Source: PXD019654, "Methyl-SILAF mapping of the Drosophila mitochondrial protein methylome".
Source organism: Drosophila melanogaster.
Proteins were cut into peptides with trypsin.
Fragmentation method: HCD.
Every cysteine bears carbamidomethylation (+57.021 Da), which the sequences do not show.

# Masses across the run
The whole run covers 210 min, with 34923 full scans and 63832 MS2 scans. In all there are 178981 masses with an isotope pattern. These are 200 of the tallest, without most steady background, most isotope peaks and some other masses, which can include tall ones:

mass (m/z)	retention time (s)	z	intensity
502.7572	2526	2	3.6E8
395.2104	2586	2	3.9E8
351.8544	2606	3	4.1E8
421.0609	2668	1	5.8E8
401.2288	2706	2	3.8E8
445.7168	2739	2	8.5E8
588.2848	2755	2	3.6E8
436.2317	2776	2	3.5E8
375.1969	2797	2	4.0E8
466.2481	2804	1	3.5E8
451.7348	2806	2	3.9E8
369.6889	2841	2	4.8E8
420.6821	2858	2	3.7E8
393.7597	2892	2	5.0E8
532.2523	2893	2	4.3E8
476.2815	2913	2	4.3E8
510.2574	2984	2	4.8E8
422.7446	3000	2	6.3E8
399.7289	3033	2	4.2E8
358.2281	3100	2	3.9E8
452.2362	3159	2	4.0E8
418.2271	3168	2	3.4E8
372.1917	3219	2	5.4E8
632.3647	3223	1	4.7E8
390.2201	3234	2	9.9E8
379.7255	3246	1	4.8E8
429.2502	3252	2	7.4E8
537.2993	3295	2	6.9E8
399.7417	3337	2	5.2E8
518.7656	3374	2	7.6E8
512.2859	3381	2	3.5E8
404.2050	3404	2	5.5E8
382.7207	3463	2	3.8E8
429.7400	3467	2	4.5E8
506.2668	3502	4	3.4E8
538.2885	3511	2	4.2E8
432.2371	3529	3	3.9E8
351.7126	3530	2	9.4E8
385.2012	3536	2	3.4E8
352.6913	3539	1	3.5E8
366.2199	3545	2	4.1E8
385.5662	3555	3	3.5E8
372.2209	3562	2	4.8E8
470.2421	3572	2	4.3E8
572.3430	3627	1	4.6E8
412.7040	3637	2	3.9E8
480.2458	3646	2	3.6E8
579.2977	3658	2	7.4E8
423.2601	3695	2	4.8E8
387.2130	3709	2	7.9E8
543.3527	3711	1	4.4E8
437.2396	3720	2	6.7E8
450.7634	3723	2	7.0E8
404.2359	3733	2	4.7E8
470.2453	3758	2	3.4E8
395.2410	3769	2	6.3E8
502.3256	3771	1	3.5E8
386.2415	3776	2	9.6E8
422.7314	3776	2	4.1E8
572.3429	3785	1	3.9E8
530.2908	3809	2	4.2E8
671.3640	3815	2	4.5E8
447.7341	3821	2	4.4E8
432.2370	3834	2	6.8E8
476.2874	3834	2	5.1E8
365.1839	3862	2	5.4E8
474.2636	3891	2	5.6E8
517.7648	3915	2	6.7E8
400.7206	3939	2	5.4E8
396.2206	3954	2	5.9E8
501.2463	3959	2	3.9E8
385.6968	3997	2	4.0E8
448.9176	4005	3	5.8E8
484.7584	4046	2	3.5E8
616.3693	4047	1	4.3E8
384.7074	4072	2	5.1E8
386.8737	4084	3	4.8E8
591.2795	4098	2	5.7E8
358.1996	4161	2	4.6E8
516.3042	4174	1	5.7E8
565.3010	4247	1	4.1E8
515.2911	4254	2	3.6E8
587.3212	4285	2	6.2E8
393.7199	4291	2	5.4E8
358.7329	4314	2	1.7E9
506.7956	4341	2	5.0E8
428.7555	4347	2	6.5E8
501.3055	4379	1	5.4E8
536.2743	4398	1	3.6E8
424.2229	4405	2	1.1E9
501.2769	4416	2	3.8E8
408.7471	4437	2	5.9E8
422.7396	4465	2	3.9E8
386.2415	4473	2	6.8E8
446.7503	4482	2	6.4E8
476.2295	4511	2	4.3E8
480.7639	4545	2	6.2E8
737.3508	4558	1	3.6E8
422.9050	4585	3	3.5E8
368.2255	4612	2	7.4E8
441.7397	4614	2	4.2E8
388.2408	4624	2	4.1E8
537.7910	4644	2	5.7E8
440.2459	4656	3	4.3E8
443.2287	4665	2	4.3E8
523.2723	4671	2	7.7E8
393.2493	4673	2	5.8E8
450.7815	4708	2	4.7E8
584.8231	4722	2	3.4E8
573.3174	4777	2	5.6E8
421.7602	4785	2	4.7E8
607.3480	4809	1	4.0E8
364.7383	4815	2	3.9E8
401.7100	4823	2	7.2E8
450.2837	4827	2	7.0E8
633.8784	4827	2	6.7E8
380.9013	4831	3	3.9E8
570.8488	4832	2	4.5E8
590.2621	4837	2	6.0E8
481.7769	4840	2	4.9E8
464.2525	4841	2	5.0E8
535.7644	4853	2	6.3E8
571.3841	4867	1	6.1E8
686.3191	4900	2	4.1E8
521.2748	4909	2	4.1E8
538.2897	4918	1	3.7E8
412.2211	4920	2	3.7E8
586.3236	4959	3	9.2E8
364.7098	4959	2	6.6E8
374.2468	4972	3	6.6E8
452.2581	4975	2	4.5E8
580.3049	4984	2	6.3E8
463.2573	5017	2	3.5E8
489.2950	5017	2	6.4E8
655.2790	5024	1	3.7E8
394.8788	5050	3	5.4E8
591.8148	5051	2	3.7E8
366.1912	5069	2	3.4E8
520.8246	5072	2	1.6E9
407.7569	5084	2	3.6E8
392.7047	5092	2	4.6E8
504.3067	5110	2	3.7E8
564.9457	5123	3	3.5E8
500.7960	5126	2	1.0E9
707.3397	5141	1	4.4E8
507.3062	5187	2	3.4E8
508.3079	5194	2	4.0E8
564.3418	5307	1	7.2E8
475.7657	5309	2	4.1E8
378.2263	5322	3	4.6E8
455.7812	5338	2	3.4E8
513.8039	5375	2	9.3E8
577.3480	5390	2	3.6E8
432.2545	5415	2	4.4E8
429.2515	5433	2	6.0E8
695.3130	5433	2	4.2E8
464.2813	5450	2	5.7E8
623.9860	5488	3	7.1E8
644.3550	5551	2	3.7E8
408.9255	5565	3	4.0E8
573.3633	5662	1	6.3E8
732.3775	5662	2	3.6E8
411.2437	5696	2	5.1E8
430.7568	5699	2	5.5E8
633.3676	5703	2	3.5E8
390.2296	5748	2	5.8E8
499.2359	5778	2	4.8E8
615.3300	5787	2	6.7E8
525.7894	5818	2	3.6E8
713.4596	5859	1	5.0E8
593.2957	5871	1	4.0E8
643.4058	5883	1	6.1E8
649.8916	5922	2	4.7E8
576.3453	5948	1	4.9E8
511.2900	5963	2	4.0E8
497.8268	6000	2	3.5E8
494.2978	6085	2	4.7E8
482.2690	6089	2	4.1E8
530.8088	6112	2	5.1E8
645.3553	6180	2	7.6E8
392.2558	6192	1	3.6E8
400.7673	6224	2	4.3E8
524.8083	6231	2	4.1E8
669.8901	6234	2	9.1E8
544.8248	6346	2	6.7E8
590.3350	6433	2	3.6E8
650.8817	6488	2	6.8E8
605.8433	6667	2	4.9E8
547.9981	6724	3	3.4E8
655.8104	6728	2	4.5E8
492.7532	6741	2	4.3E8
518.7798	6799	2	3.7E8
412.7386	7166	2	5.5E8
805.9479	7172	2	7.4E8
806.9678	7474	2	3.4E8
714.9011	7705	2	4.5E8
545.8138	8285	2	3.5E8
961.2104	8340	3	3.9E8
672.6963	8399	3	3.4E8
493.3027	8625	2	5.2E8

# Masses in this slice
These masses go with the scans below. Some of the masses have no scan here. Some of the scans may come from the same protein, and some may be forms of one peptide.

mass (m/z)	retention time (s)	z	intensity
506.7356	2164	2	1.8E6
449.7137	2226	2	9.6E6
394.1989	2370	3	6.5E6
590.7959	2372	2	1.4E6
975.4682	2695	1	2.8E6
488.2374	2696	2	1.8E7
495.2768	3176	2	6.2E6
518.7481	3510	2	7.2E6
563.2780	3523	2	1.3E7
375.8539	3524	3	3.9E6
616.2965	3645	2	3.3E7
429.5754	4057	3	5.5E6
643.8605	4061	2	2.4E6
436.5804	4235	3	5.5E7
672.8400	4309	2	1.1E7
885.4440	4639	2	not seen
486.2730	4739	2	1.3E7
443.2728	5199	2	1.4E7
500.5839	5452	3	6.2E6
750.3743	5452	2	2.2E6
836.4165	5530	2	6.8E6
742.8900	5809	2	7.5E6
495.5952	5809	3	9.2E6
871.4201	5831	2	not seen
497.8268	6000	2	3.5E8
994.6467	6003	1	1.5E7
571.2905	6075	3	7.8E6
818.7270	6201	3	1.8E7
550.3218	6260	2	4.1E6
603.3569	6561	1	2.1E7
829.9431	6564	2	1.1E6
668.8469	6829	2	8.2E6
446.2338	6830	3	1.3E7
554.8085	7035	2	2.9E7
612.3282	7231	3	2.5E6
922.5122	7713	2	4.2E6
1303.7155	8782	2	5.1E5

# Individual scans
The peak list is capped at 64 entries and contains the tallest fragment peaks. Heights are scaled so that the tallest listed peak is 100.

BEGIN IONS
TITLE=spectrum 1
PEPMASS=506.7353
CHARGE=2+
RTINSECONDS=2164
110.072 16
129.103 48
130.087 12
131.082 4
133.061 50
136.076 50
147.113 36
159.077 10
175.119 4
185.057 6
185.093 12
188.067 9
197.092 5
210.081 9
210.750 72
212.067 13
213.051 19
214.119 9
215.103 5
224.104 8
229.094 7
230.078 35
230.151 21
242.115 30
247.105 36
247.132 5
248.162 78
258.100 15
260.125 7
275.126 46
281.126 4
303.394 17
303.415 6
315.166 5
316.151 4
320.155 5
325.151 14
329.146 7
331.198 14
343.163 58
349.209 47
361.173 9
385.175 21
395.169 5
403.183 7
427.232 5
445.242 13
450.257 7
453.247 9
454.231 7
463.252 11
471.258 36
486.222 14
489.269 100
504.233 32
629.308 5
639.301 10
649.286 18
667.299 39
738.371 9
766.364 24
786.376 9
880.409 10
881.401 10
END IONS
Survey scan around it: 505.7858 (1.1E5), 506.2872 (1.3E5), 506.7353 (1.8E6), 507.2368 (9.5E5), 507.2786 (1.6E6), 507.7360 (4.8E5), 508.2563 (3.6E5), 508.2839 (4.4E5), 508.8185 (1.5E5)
Ranked matches:
- HHQTYVNN [99%]
Fragment ions:
y1	133.06
y2	247.11
b2	275.13
b3	403.18
b4	504.23
b5	667.30
b6	766.36
b7	880.41
y2-H2O	229.09
y2-NH3	230.08
y3-NH3	329.15
b3-H2O	385.18
b4-H2O	486.22
b5-H2O	649.29
b5-H2O++	325.15
a2	247.13
a5	639.30
a6	738.37
immonium H	110.07
immonium Y	136.08

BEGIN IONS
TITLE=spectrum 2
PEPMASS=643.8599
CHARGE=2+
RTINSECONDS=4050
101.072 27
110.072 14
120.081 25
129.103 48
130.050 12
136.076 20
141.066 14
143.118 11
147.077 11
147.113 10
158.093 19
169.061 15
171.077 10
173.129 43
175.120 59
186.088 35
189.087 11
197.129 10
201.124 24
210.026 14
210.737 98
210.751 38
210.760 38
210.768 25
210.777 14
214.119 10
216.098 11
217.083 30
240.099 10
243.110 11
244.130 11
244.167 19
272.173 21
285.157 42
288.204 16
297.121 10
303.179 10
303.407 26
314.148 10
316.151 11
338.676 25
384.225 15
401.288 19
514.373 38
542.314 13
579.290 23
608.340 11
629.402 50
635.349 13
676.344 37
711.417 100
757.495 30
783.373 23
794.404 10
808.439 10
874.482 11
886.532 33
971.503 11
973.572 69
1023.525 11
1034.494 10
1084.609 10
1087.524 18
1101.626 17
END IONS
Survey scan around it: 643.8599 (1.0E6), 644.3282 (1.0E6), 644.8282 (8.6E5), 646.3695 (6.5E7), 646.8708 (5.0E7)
Ranked matches:
- ANQSEKDILLR [99%]
Fragment ions:
y1	175.12
y2	288.20
y3	401.29
y4	514.37
y5	629.40
y6	757.50
y7	886.53
y8	973.57
y9	1101.63
y10++	608.34
b2	186.09
b3	314.15
y9-NH3	1084.61
y9-H2O++	542.31
b2-NH3	169.06
b3-NH3	297.12
a2	158.09
precursor-NH3++	635.35
immonium Q	101.07

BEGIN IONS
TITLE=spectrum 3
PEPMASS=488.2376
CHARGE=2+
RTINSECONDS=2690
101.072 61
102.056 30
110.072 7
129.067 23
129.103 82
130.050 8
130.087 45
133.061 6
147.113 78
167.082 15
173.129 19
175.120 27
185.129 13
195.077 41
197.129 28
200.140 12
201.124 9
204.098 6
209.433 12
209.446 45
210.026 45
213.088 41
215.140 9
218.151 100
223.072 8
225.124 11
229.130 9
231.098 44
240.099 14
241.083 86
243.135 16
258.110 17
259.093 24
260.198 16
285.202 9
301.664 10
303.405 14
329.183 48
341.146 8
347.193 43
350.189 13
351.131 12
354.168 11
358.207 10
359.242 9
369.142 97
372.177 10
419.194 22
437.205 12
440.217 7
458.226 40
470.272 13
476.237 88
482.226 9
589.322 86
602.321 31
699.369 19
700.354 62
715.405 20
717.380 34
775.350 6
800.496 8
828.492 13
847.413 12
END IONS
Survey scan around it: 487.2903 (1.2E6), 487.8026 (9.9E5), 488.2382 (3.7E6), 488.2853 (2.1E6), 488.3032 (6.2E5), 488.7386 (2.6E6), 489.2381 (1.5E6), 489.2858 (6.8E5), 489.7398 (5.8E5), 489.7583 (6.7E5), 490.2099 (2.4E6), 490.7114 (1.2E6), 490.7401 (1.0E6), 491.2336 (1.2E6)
Ranked matches:
- EEQLEEAK [99%]
Fragment ions:
y1	147.11
y2	218.15
y3	347.19
y4	476.24
y5	589.32
y6	717.38
b2	259.09
y1-H2O	129.10
y1-NH3	130.09
y2-H2O	200.14
y2-NH3	201.12
y3-H2O	329.18
y4-H2O	458.23
y6-H2O	699.37
y6-NH3	700.35
y6-H2O++	350.19
b2-H2O	241.08
b3-H2O	369.14
b4-H2O	482.23
a1	102.06
a2	231.10
int LE-CO	215.14
int LE-H2O	225.12
int EQ-H2O	240.10
int LE	243.14
int EQ	258.11
int LEE-H2O	354.17
int LEE	372.18
immonium Q	101.07

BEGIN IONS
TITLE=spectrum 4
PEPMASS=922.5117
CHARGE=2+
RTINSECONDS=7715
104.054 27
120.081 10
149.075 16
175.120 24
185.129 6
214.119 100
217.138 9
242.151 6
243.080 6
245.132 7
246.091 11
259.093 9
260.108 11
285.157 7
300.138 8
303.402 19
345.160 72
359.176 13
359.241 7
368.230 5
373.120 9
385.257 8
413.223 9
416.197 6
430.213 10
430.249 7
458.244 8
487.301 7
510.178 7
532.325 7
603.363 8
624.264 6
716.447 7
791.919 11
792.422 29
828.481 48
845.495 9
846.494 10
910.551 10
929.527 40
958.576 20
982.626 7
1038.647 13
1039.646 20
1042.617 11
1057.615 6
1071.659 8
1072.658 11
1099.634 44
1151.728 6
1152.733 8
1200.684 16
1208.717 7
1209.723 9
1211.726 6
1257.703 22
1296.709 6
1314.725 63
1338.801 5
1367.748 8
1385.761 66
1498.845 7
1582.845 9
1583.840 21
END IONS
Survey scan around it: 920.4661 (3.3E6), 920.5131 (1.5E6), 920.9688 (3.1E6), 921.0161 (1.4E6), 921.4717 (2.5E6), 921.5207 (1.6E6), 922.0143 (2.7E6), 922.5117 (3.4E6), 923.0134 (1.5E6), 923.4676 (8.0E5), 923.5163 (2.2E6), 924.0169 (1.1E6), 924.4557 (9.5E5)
Ranked matches:
- VNMIAGGTGITPMLQLAR picked at isotope +1 [90%]
Fragment ions:
y1	175.12
y3	359.24
y4	487.30
y7	828.48
y8	929.53
y9	1042.62
y10	1099.63
y11	1200.68
y12	1257.70
y13	1314.73
y14	1385.76
y15	1498.85
b2	214.12
b3	345.16
b4	458.24
y13-H2O	1296.71
y14-H2O	1367.75
a4	430.25
int IA	185.13
int MI-CO	217.14
int LQ	242.15
int MI	245.13
int NM	246.09
int NMI	359.18
int NMIA	430.21
immonium M	104.05

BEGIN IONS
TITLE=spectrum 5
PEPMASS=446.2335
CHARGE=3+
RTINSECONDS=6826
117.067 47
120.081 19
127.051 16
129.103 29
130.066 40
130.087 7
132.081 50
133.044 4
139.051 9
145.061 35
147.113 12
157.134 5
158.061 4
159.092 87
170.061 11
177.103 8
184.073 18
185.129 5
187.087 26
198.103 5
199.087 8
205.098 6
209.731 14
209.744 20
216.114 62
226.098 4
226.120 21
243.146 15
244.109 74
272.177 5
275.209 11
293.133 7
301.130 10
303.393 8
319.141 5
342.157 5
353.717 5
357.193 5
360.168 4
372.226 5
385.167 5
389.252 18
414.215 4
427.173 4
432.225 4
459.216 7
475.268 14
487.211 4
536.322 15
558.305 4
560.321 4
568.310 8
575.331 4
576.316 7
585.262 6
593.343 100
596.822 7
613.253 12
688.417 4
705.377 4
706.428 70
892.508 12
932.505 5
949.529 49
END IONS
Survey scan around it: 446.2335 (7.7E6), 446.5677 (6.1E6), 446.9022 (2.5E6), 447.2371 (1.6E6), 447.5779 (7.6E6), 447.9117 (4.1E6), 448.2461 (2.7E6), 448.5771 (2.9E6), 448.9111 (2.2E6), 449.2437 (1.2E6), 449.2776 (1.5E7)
Ranked matches:
- GSGWGWLGFNKK [99%]
Fragment ions:
y1	147.11
y2	275.21
y3	389.25
y4	536.32
y5	593.34
y6	706.43
y6++	353.72
y7	892.51
y8	949.53
y8++	475.27
y9++	568.31
y10++	596.82
b2	145.06
y1-H2O	129.10
y1-NH3	130.09
y3-NH3	372.23
y5-NH3	576.32
y8-NH3	932.51
b2-H2O	127.05
b3-H2O	184.07
b5-H2O	427.17
b6-H2O	613.25
a2	117.07
int GF-CO	177.10
int GF	205.10
int GW-CO	216.11
int NK	243.15
int GW	244.11
int GWG	301.13
int GFN	319.14
int GWL	357.19
int GWLG	414.22
int LGFN	432.23
int GWGW	487.21
immonium F	120.08
immonium W	159.09

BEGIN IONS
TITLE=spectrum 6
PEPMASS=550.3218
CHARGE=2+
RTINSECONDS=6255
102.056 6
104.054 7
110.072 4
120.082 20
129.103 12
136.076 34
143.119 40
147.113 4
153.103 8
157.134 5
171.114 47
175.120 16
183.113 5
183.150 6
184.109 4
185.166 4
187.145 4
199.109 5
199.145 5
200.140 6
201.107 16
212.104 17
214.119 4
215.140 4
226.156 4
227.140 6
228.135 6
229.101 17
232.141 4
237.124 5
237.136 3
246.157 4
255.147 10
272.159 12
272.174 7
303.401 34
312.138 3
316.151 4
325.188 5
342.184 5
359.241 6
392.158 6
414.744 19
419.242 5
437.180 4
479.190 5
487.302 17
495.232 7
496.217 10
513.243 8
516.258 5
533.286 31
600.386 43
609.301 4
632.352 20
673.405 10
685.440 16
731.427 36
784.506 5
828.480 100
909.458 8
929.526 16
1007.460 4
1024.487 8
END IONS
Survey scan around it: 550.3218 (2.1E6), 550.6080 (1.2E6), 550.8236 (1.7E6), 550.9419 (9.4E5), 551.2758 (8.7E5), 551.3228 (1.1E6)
Ranked matches:
- GITPMLQLAR [99%]
Fragment ions:
y1	175.12
y2	246.16
y3	359.24
y4	487.30
y5	600.39
y6	731.43
y7	828.48
y7++	414.74
y8	929.53
b2	171.11
b3	272.16
b2-H2O	153.10
a2	143.12
int IT-CO	187.15
int TP	199.11
int PM-CO	201.11
int IT	215.14
int PM	229.10
int PML	342.18
immonium M	104.05

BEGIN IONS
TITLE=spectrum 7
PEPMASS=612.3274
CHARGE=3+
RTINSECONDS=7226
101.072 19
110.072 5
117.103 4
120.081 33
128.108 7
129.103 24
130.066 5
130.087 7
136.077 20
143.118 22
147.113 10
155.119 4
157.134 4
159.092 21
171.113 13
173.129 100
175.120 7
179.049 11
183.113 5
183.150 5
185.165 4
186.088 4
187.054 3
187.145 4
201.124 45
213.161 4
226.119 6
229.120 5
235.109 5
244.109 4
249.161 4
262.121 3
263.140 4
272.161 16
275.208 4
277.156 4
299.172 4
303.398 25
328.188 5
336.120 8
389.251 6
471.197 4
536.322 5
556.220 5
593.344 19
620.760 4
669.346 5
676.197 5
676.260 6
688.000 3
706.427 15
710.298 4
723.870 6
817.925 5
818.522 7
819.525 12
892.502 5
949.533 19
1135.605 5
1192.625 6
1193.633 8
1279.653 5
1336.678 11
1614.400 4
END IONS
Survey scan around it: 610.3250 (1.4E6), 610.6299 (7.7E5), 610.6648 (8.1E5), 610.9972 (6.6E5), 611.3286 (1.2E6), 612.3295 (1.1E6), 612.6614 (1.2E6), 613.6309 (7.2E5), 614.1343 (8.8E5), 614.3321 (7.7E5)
Against scan 5, this peptide measures about 498.28 Da heavier. Recurring here: scan 5's y1, y2, y3, y4, y5, y6, y7 and y8.
Ranked matches:
- TVAVQGSGWGWLGFNKK [99%]
Fragment ions:
y1	147.11
y2	275.21
y3	389.25
y4	536.32
y5	593.34
y6	706.43
y7	892.50
y8	949.53
y9	1135.61
y10	1192.63
y11	1279.65
y12	1336.68
y15++	817.93
b2	201.12
b3	272.16
y1-H2O	129.10
y1-NH3	130.09
y13-H2O++	723.87
b2-H2O	183.11
a2	173.13
int VA-CO	143.12
int VA	171.11
int QG	186.09
int GW	244.11
int FN	262.12
int AVQ	299.17
immonium Q	101.07
immonium F	120.08
immonium W	159.09

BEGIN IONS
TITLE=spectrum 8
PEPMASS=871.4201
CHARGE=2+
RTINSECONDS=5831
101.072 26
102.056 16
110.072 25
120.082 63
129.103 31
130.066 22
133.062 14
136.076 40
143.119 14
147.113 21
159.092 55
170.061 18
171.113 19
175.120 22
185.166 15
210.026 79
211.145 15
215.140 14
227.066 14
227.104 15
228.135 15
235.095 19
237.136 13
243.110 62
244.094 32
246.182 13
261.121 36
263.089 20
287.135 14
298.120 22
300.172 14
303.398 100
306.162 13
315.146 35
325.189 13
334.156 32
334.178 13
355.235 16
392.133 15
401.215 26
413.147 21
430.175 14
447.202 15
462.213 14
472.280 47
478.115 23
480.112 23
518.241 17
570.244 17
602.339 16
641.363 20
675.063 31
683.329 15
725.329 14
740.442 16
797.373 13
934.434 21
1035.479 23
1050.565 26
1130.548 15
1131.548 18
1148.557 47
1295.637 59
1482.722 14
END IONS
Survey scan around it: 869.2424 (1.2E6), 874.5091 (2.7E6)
Ranked matches:
- FNGGGHINHTIFWQN [99%]
Fragment ions:
y1	133.06
y2	261.12
y3	447.20
b6	570.24
b7	683.33
b8	797.37
b9	934.43
b10	1035.48
b10++	518.24
b11	1148.56
b12	1295.64
y2-H2O	243.11
y2-NH3	244.09
y3-NH3	430.18
b11-H2O	1130.55
b11-NH3	1131.55
int FWQ	462.21
immonium Q	101.07
immonium H	110.07
immonium F	120.08
immonium W	159.09

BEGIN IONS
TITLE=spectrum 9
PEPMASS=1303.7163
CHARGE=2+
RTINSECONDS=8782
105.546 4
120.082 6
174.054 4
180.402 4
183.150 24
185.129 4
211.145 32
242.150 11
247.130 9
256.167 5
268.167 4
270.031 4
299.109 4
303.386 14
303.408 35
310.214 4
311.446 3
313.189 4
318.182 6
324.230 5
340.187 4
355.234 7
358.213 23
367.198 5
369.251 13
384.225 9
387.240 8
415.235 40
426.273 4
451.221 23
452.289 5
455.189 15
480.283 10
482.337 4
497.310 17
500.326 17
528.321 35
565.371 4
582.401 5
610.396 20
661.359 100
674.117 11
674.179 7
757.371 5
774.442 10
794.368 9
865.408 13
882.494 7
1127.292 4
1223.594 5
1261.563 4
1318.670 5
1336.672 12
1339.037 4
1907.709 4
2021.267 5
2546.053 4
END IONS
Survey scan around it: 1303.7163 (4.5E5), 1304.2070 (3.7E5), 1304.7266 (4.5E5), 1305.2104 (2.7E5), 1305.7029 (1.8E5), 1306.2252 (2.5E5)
Ranked matches:
- LQLAALPNQDPLEASTGLIPLFGID [90%]
Fragment ions:
y2	247.13
y4	451.22
y6	661.36
y7	774.44
b2	242.15
b3	355.23
b4	426.27
b5	497.31
b6	610.40
b5-NH3	480.28
a6	582.40
int LAA	256.17
int QLA	313.19
int LFG	318.18
int LIP	324.23
int PLE	340.19
int PLF	358.21
int LAAL	369.25
int QLAA	384.23
int PLFG	415.24
int PNQD	455.19
int PLFGI	528.32
immonium F	120.08

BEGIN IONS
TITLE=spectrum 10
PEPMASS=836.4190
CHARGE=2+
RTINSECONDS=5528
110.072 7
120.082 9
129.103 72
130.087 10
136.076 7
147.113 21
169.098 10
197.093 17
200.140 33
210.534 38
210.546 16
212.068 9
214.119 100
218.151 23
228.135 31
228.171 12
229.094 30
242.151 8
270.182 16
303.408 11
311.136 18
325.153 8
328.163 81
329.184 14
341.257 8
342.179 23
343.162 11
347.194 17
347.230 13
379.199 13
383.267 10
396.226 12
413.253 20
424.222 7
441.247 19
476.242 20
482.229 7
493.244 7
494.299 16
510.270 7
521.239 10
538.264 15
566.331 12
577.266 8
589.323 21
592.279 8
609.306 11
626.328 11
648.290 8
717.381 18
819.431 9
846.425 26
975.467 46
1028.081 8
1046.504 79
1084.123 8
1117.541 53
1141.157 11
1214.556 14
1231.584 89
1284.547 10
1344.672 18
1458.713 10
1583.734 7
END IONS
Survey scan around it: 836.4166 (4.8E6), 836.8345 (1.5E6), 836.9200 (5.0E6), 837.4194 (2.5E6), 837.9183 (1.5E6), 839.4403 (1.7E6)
Against scan 3, the neutral mass is about 696.36 Da heavier. Recurring here: that scan's y1, y2, y3, y4, y5 and y6.
Ranked matches:
- VNNLNAAEEQLEEAK [99%]
Fragment ions:
y1	147.11
y2	218.15
y3	347.19
y4	476.24
y5	589.32
y6	717.38
y7	846.43
y8	975.47
y9	1046.50
y10	1117.54
y11	1231.58
y12	1344.67
y13	1458.71
b2	214.12
b3	328.16
b4	441.25
b6	626.33
y1-H2O	129.10
y1-NH3	130.09
y2-H2O	200.14
y3-H2O	329.18
y11-NH3	1214.56
b2-NH3	197.09
b3-NH3	311.14
b4-NH3	424.22
b5-NH3	538.26
b6-NH3	609.31
a4	413.25
int NL	228.14
int NN	229.09
int QL	242.15
int NNL	342.18

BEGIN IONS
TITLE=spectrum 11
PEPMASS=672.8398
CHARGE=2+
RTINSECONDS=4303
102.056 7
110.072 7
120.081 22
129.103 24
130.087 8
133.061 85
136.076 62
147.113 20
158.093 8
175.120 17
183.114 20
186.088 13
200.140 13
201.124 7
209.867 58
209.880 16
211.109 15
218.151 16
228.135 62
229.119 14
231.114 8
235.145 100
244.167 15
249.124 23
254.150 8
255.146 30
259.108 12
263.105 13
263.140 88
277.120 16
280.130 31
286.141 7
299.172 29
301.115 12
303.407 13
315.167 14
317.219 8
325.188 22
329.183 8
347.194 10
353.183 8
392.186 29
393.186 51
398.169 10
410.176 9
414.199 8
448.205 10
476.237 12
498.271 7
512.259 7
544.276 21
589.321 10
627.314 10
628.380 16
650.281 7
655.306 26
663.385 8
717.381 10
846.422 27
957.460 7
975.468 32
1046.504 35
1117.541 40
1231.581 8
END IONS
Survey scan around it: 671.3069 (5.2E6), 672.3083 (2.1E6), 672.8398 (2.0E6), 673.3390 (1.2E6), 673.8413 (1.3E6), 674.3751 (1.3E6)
Compared with scan 10, the neutral mass is about 327.16 Da lighter. Recurring here: scan 10's y4, y5, y6, y7, y8, y9, y10 and y11. Shifted by that mass: that scan's b6 to 299.17 (b3 here).
Ranked matches:
- LNAAEEQLEEAK [99%]
Fragment ions:
y1	147.11
y2	218.15
y3	347.19
y4	476.24
y5	589.32
y6	717.38
y7	846.42
y8	975.47
y9	1046.50
y10	1117.54
y11	1231.58
b2	228.14
b3	299.17
y1-H2O	129.10
y1-NH3	130.09
y2-NH3	201.12
y3-H2O	329.18
y8-H2O	957.46
b2-NH3	211.11
b4-NH3	353.18
a2	200.14
immonium E	102.06

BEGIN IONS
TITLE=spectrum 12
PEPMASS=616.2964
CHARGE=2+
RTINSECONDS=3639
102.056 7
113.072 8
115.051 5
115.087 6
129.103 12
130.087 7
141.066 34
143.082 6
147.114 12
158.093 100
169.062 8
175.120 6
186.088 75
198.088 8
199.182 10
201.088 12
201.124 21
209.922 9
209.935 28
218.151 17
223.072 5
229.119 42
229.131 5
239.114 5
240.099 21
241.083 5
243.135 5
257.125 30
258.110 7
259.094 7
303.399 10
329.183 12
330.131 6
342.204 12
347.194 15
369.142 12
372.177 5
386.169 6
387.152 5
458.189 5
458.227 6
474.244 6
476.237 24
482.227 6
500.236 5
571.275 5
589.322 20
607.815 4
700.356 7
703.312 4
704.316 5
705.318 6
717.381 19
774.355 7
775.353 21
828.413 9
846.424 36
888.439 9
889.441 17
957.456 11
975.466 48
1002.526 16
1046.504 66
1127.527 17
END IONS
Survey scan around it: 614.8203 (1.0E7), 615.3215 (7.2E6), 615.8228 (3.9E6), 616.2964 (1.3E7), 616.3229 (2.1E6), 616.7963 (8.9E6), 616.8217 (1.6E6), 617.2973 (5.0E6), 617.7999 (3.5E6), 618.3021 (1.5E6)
Against scan 11, this peptide measures about 113.09 Da lighter. The peaks in common include scan 11's y2, y3, y4, y5, y6, y7, y8 and y9. Moved by the same mass: that scan's b3 to 186.09 (b2 here).
Ranked matches:
- NAAEEQLEEAK [99%]
Fragment ions:
y1	147.11
y2	218.15
y3	347.19
y4	476.24
y5	589.32
y6	717.38
y7	846.42
y8	975.47
y9	1046.50
b2	186.09
b3	257.13
b4	386.17
y1-H2O	129.10
y1-NH3	130.09
y2-NH3	201.12
y3-H2O	329.18
y4-H2O	458.23
y6-NH3	700.36
y7-H2O	828.41
y8-H2O	957.46
b2-NH3	169.06
b3-H2O	239.11
b3-NH3	240.10
b4-NH3	369.14
a2	158.09
a3	229.13
int AA-CO	115.09
int AA	143.08
int AE	201.09
int EE-H2O	241.08
int LE	243.14
int EQ	258.11
int EE	259.09
int AEE	330.13
int LEE	372.18
int EEQ	387.15
int AEEQ	458.19
int EEQL	500.24
immonium E	102.06

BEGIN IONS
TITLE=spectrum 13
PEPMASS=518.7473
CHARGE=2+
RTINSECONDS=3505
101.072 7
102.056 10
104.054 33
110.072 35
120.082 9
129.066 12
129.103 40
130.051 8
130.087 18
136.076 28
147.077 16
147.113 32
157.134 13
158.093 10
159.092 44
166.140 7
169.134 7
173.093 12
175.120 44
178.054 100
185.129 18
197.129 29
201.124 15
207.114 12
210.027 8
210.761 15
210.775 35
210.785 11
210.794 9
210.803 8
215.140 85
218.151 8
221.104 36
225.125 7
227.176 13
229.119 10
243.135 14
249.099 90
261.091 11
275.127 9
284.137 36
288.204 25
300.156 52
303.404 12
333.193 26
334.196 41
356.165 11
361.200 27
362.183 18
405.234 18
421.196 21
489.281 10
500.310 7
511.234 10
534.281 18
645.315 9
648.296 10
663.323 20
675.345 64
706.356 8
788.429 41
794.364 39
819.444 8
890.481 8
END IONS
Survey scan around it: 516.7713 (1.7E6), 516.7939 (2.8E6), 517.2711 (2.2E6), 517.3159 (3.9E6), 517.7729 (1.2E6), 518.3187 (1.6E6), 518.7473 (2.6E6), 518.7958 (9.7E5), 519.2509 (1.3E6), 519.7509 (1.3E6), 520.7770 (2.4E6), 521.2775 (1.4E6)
Ranked matches:
- EIMELHHQ [99%]
Fragment ions:
y1	147.08
y2	284.14
y3	421.20
y4	534.28
y5	663.32
y6	794.36
b2	243.14
y1-H2O	129.07
y1-NH3	130.05
y5-H2O	645.32
b2-H2O	225.13
b3-H2O	356.17
a1	102.06
a2	215.14
int MELH	511.23
immonium Q	101.07
immonium M	104.05
immonium H	110.07

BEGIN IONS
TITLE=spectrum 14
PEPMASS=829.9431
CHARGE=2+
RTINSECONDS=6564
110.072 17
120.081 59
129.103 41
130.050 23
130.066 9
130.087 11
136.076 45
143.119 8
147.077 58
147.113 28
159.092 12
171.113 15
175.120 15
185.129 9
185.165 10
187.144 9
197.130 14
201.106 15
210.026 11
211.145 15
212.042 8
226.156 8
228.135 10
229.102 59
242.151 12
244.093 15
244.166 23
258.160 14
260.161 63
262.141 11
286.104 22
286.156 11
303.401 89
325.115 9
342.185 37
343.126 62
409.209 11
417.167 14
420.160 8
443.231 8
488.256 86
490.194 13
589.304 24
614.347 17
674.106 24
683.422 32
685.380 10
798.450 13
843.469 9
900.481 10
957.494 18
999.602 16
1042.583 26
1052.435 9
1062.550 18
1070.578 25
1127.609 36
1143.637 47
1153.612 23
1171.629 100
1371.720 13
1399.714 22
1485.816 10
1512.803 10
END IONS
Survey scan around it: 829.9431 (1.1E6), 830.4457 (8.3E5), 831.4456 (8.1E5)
Ranked matches:
- RVNMIAGGTGITPMLQ [99%]
Fragment ions:
y1	147.08
y2	260.16
y4	488.26
y5	589.30
b5	614.35
b6	685.38
b9	900.48
b10	957.49
b11	1070.58
b12	1171.63
b14	1399.71
b15	1512.80
y1-NH3	130.05
y2-H2O	242.15
b12-H2O	1153.61
a11	1042.58
a12	1143.64
a14	1371.72
int PML	342.19
int ITPM	443.23

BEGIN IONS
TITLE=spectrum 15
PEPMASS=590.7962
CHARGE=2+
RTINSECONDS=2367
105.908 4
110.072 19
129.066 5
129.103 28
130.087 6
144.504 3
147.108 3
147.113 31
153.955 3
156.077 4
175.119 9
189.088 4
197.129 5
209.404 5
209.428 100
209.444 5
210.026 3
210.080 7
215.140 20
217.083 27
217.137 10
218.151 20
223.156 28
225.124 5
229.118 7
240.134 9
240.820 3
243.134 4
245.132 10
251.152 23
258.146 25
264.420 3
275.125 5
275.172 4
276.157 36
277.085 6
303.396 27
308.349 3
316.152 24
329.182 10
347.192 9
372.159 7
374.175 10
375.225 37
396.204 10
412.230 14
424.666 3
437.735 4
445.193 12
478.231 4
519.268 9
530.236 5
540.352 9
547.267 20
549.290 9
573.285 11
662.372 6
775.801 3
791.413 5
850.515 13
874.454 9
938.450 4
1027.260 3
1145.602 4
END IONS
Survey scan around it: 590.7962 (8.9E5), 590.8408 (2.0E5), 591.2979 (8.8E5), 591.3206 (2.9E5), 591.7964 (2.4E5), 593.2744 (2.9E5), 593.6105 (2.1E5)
Ranked matches:
- EIM(+15.99)ELHHQK [99%]
Fragment ions:
y1	147.11
y2	275.17
y3	412.23
y4	549.29
y5	662.37
y6	791.41
y7	938.45
b2	243.13
y1-H2O	129.10
y1-NH3	130.09
y2-NH3	258.15
y7-CH4SO	874.45
b2-H2O	225.12
b3-H2O	372.16
a2	215.14
immonium H	110.07

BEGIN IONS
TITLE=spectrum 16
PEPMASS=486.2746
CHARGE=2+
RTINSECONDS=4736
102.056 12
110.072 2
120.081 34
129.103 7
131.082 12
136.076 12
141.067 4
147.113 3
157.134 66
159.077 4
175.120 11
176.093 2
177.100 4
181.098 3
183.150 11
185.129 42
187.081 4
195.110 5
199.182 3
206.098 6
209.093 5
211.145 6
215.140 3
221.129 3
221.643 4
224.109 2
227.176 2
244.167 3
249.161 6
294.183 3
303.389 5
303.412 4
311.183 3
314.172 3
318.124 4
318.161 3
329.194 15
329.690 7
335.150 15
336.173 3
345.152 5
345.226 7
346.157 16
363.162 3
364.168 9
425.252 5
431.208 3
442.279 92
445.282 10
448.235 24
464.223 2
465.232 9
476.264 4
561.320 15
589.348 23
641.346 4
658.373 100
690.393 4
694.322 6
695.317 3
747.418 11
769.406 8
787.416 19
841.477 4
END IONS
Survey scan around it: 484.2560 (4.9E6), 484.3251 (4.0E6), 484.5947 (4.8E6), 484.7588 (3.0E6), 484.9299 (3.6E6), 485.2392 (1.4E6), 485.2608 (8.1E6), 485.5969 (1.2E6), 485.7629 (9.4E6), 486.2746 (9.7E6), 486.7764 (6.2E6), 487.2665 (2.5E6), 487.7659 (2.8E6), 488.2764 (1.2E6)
Ranked matches:
- ALEPIICR [99%]
Fragment ions:
y1	175.12
y2	335.15
y3	448.24
y4	561.32
y5	658.37
y5++	329.69
y6	787.42
b2	185.13
b3	314.17
y2-NH3	318.12
y3-NH3	431.21
y5-NH3	641.35
y6-H2O	769.41
a2	157.13
int PI-CO	183.15
int II-CO	199.18
int PI	211.15
int II	227.18
immonium E	102.06

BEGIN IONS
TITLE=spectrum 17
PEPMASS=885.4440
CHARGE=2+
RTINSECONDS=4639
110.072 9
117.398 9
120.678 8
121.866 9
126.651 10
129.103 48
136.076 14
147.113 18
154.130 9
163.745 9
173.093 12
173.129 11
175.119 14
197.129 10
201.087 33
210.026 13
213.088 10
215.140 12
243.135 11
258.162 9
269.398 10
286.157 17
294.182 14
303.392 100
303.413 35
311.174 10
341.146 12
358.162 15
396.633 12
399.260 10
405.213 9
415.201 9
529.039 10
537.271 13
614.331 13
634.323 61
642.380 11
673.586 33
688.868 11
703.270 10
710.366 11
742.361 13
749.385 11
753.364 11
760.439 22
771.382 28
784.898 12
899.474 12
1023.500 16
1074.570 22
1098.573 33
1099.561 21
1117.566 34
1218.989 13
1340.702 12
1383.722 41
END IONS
Ranked matches:
- AELDELAQKHPDQFK picked at isotope +1 [90%]
Fragment ions:
y1	147.11
y2	294.18
y4	537.27
y5	634.32
y6	771.38
y7	899.47
y9	1098.57
y11	1340.70
b2	201.09
b7	742.36
y1-H2O	129.10
y3-NH3	405.21
y6-H2O	753.36
b10-H2O	1117.57
a2	173.09
int PDQ	341.15
int ELD	358.16
immonium H	110.07

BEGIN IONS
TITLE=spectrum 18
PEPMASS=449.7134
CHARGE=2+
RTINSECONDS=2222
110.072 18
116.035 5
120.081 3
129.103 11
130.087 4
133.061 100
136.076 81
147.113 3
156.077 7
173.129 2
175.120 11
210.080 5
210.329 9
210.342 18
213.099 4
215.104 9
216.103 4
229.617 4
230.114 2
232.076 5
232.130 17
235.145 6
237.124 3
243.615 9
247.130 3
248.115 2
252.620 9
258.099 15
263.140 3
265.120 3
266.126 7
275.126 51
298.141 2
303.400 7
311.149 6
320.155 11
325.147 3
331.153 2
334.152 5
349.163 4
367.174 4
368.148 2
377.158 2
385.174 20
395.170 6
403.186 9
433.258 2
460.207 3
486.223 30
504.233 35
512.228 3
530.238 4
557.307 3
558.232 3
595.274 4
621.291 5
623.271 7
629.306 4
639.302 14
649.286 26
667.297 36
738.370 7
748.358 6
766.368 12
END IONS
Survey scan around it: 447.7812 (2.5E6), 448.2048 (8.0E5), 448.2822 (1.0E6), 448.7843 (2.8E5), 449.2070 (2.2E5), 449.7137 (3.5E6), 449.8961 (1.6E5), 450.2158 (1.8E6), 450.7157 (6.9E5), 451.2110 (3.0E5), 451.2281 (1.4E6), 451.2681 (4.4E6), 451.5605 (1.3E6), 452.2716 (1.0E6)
Compared with scan 1, this peptide measures about 114.04 Da lighter. Shared peaks include that scan's b2, b3, b4, b5, b6 and y1.
Ranked matches:
- HHQTYVN [95%]
Fragment ions:
y1	133.06
y2	232.13
b2	275.13
b3	403.19
b4	504.23
b4++	252.62
b5	667.30
b5++	334.15
b6	766.37
y1-NH3	116.04
y2-NH3	215.10
b3-H2O	385.17
b4-H2O	486.22
b4-H2O++	243.62
b5-H2O	649.29
b5-H2O++	325.15
b6-H2O	748.36
a2	247.13
a5	639.30
a6	738.37
int QT	230.11
int YV-CO	235.15
int TY-CO	237.12
int YV	263.14
int TY	265.12
int HQ	266.13
int HQT-H2O	349.16
int HQT	367.17
int HQTY	530.24
immonium H	110.07
immonium Y	136.08

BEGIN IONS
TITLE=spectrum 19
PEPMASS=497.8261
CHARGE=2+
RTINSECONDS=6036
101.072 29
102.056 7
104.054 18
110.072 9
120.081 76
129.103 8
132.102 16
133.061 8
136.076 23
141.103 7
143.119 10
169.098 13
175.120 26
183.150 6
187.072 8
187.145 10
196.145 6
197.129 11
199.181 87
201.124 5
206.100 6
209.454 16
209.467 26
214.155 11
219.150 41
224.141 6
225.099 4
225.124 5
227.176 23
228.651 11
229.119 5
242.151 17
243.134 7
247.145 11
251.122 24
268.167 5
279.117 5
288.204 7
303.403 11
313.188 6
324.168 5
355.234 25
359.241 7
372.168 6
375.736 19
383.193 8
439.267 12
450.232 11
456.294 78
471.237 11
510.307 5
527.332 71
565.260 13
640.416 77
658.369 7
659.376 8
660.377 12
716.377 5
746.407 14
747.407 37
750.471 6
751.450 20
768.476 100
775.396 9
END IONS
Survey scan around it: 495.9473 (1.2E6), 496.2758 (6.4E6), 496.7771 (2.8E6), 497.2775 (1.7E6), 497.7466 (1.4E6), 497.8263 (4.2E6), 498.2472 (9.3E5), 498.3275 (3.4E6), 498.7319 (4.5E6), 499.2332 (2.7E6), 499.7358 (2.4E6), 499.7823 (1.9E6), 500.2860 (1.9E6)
Ranked matches:
- LIQLAPALR [99%]
Fragment ions:
y1	175.12
y2	288.20
y3	359.24
y4	456.29
y4++	228.65
y5	527.33
y6	640.42
y7	768.48
b2	227.18
b3	355.23
y4-NH3	439.27
y5-NH3	510.31
y7-NH3	751.45
a2	199.18
int AP-CO	141.10
int AP	169.10
int IQ-CO	214.16
int IQ	242.15
int QLA	313.19
immonium Q	101.07

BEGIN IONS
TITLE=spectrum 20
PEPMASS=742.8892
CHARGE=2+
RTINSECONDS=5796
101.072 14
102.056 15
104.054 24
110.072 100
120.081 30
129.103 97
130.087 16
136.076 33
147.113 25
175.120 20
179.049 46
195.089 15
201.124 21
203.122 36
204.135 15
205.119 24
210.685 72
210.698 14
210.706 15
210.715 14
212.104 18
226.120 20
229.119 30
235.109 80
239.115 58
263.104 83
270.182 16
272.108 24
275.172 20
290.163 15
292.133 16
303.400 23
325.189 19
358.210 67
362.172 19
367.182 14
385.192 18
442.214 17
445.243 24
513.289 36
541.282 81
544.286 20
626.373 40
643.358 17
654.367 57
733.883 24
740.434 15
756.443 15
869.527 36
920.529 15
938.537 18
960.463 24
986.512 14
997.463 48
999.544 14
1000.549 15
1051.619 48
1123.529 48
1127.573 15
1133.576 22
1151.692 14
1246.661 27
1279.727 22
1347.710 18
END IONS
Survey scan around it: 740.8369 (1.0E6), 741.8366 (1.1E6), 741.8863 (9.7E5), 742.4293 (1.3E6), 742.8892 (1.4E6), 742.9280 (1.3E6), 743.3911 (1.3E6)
Ranked matches:
- HTIFWQNLSPNK [99%]
Fragment ions:
y1	147.11
y3	358.21
y4	445.24
y8	986.51
y9	1133.58
y10	1246.66
y11	1347.71
b2	239.12
b9	1127.57
y1-H2O	129.10
y1-NH3	130.09
precursor-H2O++	733.88
immonium Q	101.07
immonium H	110.07
immonium F	120.08

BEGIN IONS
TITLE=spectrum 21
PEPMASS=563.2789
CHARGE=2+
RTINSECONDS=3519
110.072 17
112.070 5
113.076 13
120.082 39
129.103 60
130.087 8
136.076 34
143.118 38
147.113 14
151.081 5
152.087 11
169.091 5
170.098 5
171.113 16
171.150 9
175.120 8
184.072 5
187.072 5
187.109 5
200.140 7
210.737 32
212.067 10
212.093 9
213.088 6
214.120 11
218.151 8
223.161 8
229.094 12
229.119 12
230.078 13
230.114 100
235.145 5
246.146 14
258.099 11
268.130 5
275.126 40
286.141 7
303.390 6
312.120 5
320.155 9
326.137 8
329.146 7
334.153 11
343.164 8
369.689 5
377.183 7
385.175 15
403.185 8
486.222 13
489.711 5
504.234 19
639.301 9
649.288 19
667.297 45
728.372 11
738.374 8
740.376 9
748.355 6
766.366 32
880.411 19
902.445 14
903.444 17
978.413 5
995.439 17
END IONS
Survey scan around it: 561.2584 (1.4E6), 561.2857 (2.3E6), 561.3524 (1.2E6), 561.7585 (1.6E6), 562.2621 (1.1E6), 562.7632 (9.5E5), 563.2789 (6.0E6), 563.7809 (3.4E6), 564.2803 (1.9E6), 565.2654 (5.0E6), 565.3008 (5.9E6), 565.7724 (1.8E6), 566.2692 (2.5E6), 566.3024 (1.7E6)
Against scan 1, this peptide measures about 113.09 Da heavier. Recurring here: that scan's b2, b3, b4, b5, b6 and b7. Shifted by that mass: scan 1's y1 to 246.15 (y2 here).
Ranked matches:
- HHQTYVNNL [99%]
Fragment ions:
y2	246.15
b2	275.13
b3	403.19
b4	504.23
b5	667.30
b5++	334.15
b6	766.37
b7	880.41
y2-NH3	229.12
y3-NH3	343.16
b3-H2O	385.18
b4-H2O	486.22
b5-H2O	649.29
b6-H2O	748.36
a5	639.30
a6	738.37
int YVN	377.18
immonium H	110.07
immonium Y	136.08

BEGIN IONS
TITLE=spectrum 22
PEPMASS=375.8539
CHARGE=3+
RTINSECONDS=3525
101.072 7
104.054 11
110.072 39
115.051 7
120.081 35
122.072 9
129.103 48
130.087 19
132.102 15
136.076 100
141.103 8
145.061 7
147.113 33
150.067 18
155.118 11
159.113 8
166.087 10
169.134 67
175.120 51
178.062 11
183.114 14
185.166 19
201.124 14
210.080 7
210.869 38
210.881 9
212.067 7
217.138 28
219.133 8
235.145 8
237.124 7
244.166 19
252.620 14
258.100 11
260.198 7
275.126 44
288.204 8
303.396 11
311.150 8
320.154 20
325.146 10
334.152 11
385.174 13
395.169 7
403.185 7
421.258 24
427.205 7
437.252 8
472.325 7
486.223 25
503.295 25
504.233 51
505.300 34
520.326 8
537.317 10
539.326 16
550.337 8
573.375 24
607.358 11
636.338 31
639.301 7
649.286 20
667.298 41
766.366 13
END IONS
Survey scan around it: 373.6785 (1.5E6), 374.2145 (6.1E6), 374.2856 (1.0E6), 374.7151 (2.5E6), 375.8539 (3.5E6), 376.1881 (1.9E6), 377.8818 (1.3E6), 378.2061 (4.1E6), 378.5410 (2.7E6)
The same neutral mass as scan 21, in a different charge state and at about the same time. The peaks in common include that scan's b2, b3, b4, b5, b5++ and b6.
Ranked matches:
- HHQTYVNNL [99%]
Fragment ions:
y1	132.10
b2	275.13
b3	403.19
b4	504.23
b4++	252.62
b5	667.30
b5++	334.15
b6	766.37
b3-H2O	385.17
b4-H2O	486.22
b5-H2O	649.29
b5-H2O++	325.15
a5	639.30
immonium Q	101.07
immonium H	110.07
immonium Y	136.08

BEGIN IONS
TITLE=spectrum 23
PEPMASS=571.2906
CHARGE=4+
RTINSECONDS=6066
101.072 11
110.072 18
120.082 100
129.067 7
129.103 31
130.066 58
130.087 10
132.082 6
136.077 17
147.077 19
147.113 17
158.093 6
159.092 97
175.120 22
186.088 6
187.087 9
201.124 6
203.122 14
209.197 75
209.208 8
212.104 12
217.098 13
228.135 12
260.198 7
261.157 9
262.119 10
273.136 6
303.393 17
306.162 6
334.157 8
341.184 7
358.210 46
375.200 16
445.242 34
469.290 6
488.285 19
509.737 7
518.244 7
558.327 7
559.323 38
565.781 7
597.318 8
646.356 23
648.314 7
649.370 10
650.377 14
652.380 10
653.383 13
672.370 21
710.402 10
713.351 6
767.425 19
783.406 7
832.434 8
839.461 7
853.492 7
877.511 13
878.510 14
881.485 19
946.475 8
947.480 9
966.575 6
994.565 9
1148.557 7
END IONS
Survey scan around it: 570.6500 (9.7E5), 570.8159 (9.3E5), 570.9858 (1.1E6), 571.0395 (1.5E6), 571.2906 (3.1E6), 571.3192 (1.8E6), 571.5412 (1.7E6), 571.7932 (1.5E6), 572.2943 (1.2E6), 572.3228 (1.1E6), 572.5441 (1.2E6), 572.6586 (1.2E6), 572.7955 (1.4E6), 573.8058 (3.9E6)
Ranked matches:
- FNGGGHINHTIFWQNLSPNK picked at isotope +1 [99%]
Fragment ions:
y1	147.11
y2	261.16
y3	358.21
y4	445.24
y5	558.33
y6	672.37
b2	262.12
b10++	518.24
b11	1148.56
b12++	648.31
y1-H2O	129.10
y1-NH3	130.09
y3-NH3	341.18
y7-NH3	783.41
b11-H2O++	565.78
immonium Q	101.07
immonium H	110.07
immonium F	120.08
immonium W	159.09

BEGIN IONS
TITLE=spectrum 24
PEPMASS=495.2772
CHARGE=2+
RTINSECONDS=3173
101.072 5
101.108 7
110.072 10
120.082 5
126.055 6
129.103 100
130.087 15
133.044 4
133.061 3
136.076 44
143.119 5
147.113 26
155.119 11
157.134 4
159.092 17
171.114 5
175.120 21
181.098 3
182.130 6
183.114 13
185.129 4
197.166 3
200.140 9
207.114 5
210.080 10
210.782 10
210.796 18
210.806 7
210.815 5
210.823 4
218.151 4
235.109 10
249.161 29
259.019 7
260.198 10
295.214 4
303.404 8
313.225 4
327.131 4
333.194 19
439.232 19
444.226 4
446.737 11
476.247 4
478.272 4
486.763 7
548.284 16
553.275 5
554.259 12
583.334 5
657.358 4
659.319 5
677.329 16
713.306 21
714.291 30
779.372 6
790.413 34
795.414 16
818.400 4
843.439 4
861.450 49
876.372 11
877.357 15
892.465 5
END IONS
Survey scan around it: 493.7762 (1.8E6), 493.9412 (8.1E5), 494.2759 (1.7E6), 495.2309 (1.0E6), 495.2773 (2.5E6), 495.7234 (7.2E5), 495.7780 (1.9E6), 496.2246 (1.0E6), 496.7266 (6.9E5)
Ranked matches:
- KAIESQWK [99%]
Fragment ions:
y1	147.11
y2	333.19
y4	548.28
y5	677.33
y6	790.41
y7	861.45
b2	200.14
b3	313.23
b6	657.36
b7	843.44
y1-H2O	129.10
y1-NH3	130.09
y3-NH3	444.23
y5-H2O	659.32
b2-H2O	182.13
b2-NH3	183.11
b3-H2O	295.21
a1	101.11
precursor-NH3++	486.76
immonium Q	101.07
immonium W	159.09

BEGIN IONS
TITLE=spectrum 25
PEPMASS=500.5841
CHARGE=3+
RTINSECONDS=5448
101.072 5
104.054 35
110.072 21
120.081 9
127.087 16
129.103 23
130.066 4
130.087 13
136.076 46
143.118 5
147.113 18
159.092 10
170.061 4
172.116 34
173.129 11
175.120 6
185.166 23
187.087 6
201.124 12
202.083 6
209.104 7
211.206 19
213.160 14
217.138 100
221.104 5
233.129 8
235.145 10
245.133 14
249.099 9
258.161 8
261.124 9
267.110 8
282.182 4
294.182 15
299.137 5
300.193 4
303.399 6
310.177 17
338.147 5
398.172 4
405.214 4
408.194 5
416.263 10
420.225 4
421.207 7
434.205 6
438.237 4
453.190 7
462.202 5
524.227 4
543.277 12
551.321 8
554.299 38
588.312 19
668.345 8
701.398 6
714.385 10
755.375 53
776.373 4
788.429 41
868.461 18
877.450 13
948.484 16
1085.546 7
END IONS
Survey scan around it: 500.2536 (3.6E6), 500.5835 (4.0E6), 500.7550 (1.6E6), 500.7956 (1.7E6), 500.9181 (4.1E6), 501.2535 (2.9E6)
Ranked matches:
- VWEHAYYLQYK [98%]
Fragment ions:
y1	147.11
y2	310.18
y3	438.24
y4	551.32
y5	714.39
y6	877.45
y7	948.48
y8	1085.55
y8++	543.28
y1-H2O	129.10
y1-NH3	130.09
y3-H2O	420.23
y3-NH3	421.21
a2	258.16
int EHA	338.15
int AYY	398.17
int YLQ	405.21
int WEH	453.19
int WEHA	524.23
immonium Q	101.07
immonium H	110.07
immonium Y	136.08
immonium W	159.09

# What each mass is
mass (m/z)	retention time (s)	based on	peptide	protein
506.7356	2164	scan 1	HHQTYVNN	Sod2
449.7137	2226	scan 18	HHQTYVN	Sod2
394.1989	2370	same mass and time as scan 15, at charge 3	EIM(+15.99)ELHHQK	Sod2
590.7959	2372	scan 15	EIM(+15.99)ELHHQK	Sod2
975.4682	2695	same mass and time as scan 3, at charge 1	EEQLEEAK	Sod2
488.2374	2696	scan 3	EEQLEEAK	Sod2
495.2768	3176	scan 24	KAIESQWK	Sod2
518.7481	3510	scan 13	EIMELHHQ	Sod2
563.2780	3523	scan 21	HHQTYVNNL	Sod2
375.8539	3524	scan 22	HHQTYVNNL	Sod2
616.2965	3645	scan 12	NAAEEQLEEAK	Sod2
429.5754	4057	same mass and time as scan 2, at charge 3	ANQSEKDILLR	NADH-cytochrome b5 reductase (X2JGK6)
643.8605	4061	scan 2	ANQSEKDILLR	NADH-cytochrome b5 reductase (X2JGK6)
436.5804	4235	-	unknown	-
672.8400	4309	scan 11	LNAAEEQLEEAK	Sod2
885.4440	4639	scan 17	AELDELAQKHPDQFK picked at isotope +1	NADH-cytochrome b5 reductase (X2JGK6)
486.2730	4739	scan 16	ALEPIICR	Sod2
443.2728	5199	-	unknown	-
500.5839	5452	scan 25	VWEHAYYLQYK	Sod2
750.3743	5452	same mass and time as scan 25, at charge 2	VWEHAYYLQYK	Sod2
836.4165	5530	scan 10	VNNLNAAEEQLEEAK	Sod2
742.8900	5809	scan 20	HTIFWQNLSPNK	Sod2
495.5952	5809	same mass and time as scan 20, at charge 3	HTIFWQNLSPNK	Sod2
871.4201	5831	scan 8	FNGGGHINHTIFWQN	Sod2
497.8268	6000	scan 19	LIQLAPALR	Sod2
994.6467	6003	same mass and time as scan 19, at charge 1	LIQLAPALR	Sod2
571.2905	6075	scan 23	FNGGGHINHTIFWQNLSPNK picked at isotope +1	Sod2
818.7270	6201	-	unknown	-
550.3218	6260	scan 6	GITPMLQLAR	NADH-cytochrome b5 reductase (X2JGK6)
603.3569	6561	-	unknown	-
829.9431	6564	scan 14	RVNMIAGGTGITPMLQ	NADH-cytochrome b5 reductase (X2JGK6)
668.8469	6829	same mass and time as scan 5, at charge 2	GSGWGWLGFNKK	Sod2
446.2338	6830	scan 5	GSGWGWLGFNKK	Sod2
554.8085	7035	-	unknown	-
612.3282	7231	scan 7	TVAVQGSGWGWLGFNKK	Sod2
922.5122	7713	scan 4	VNMIAGGTGITPMLQLAR picked at isotope +1	NADH-cytochrome b5 reductase (X2JGK6)
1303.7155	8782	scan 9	LQLAALPNQDPLEASTGLIPLFGID	Sod2

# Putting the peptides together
- Scans 1, 3, 5, 7, 8, 9, 10, 11, 12, 13, 15, 16, 18, 19, 20, 21, 22, 23, 24 and 25: 19 peptides of Superoxide dismutase [Mn], mitochondrial (Sod2, Q00637). These scans cover residues 30-66, 74-102, 111-118, 131-147 and 151-186 of its 217 residues.
- Scans 2, 4, 6, 14 and 17: 5 peptides of NADH-cytochrome b5 reductase (Dmel\CG5946, X2JGK6). These scans cover residues 188-206 and 224-249 of its 330 residues.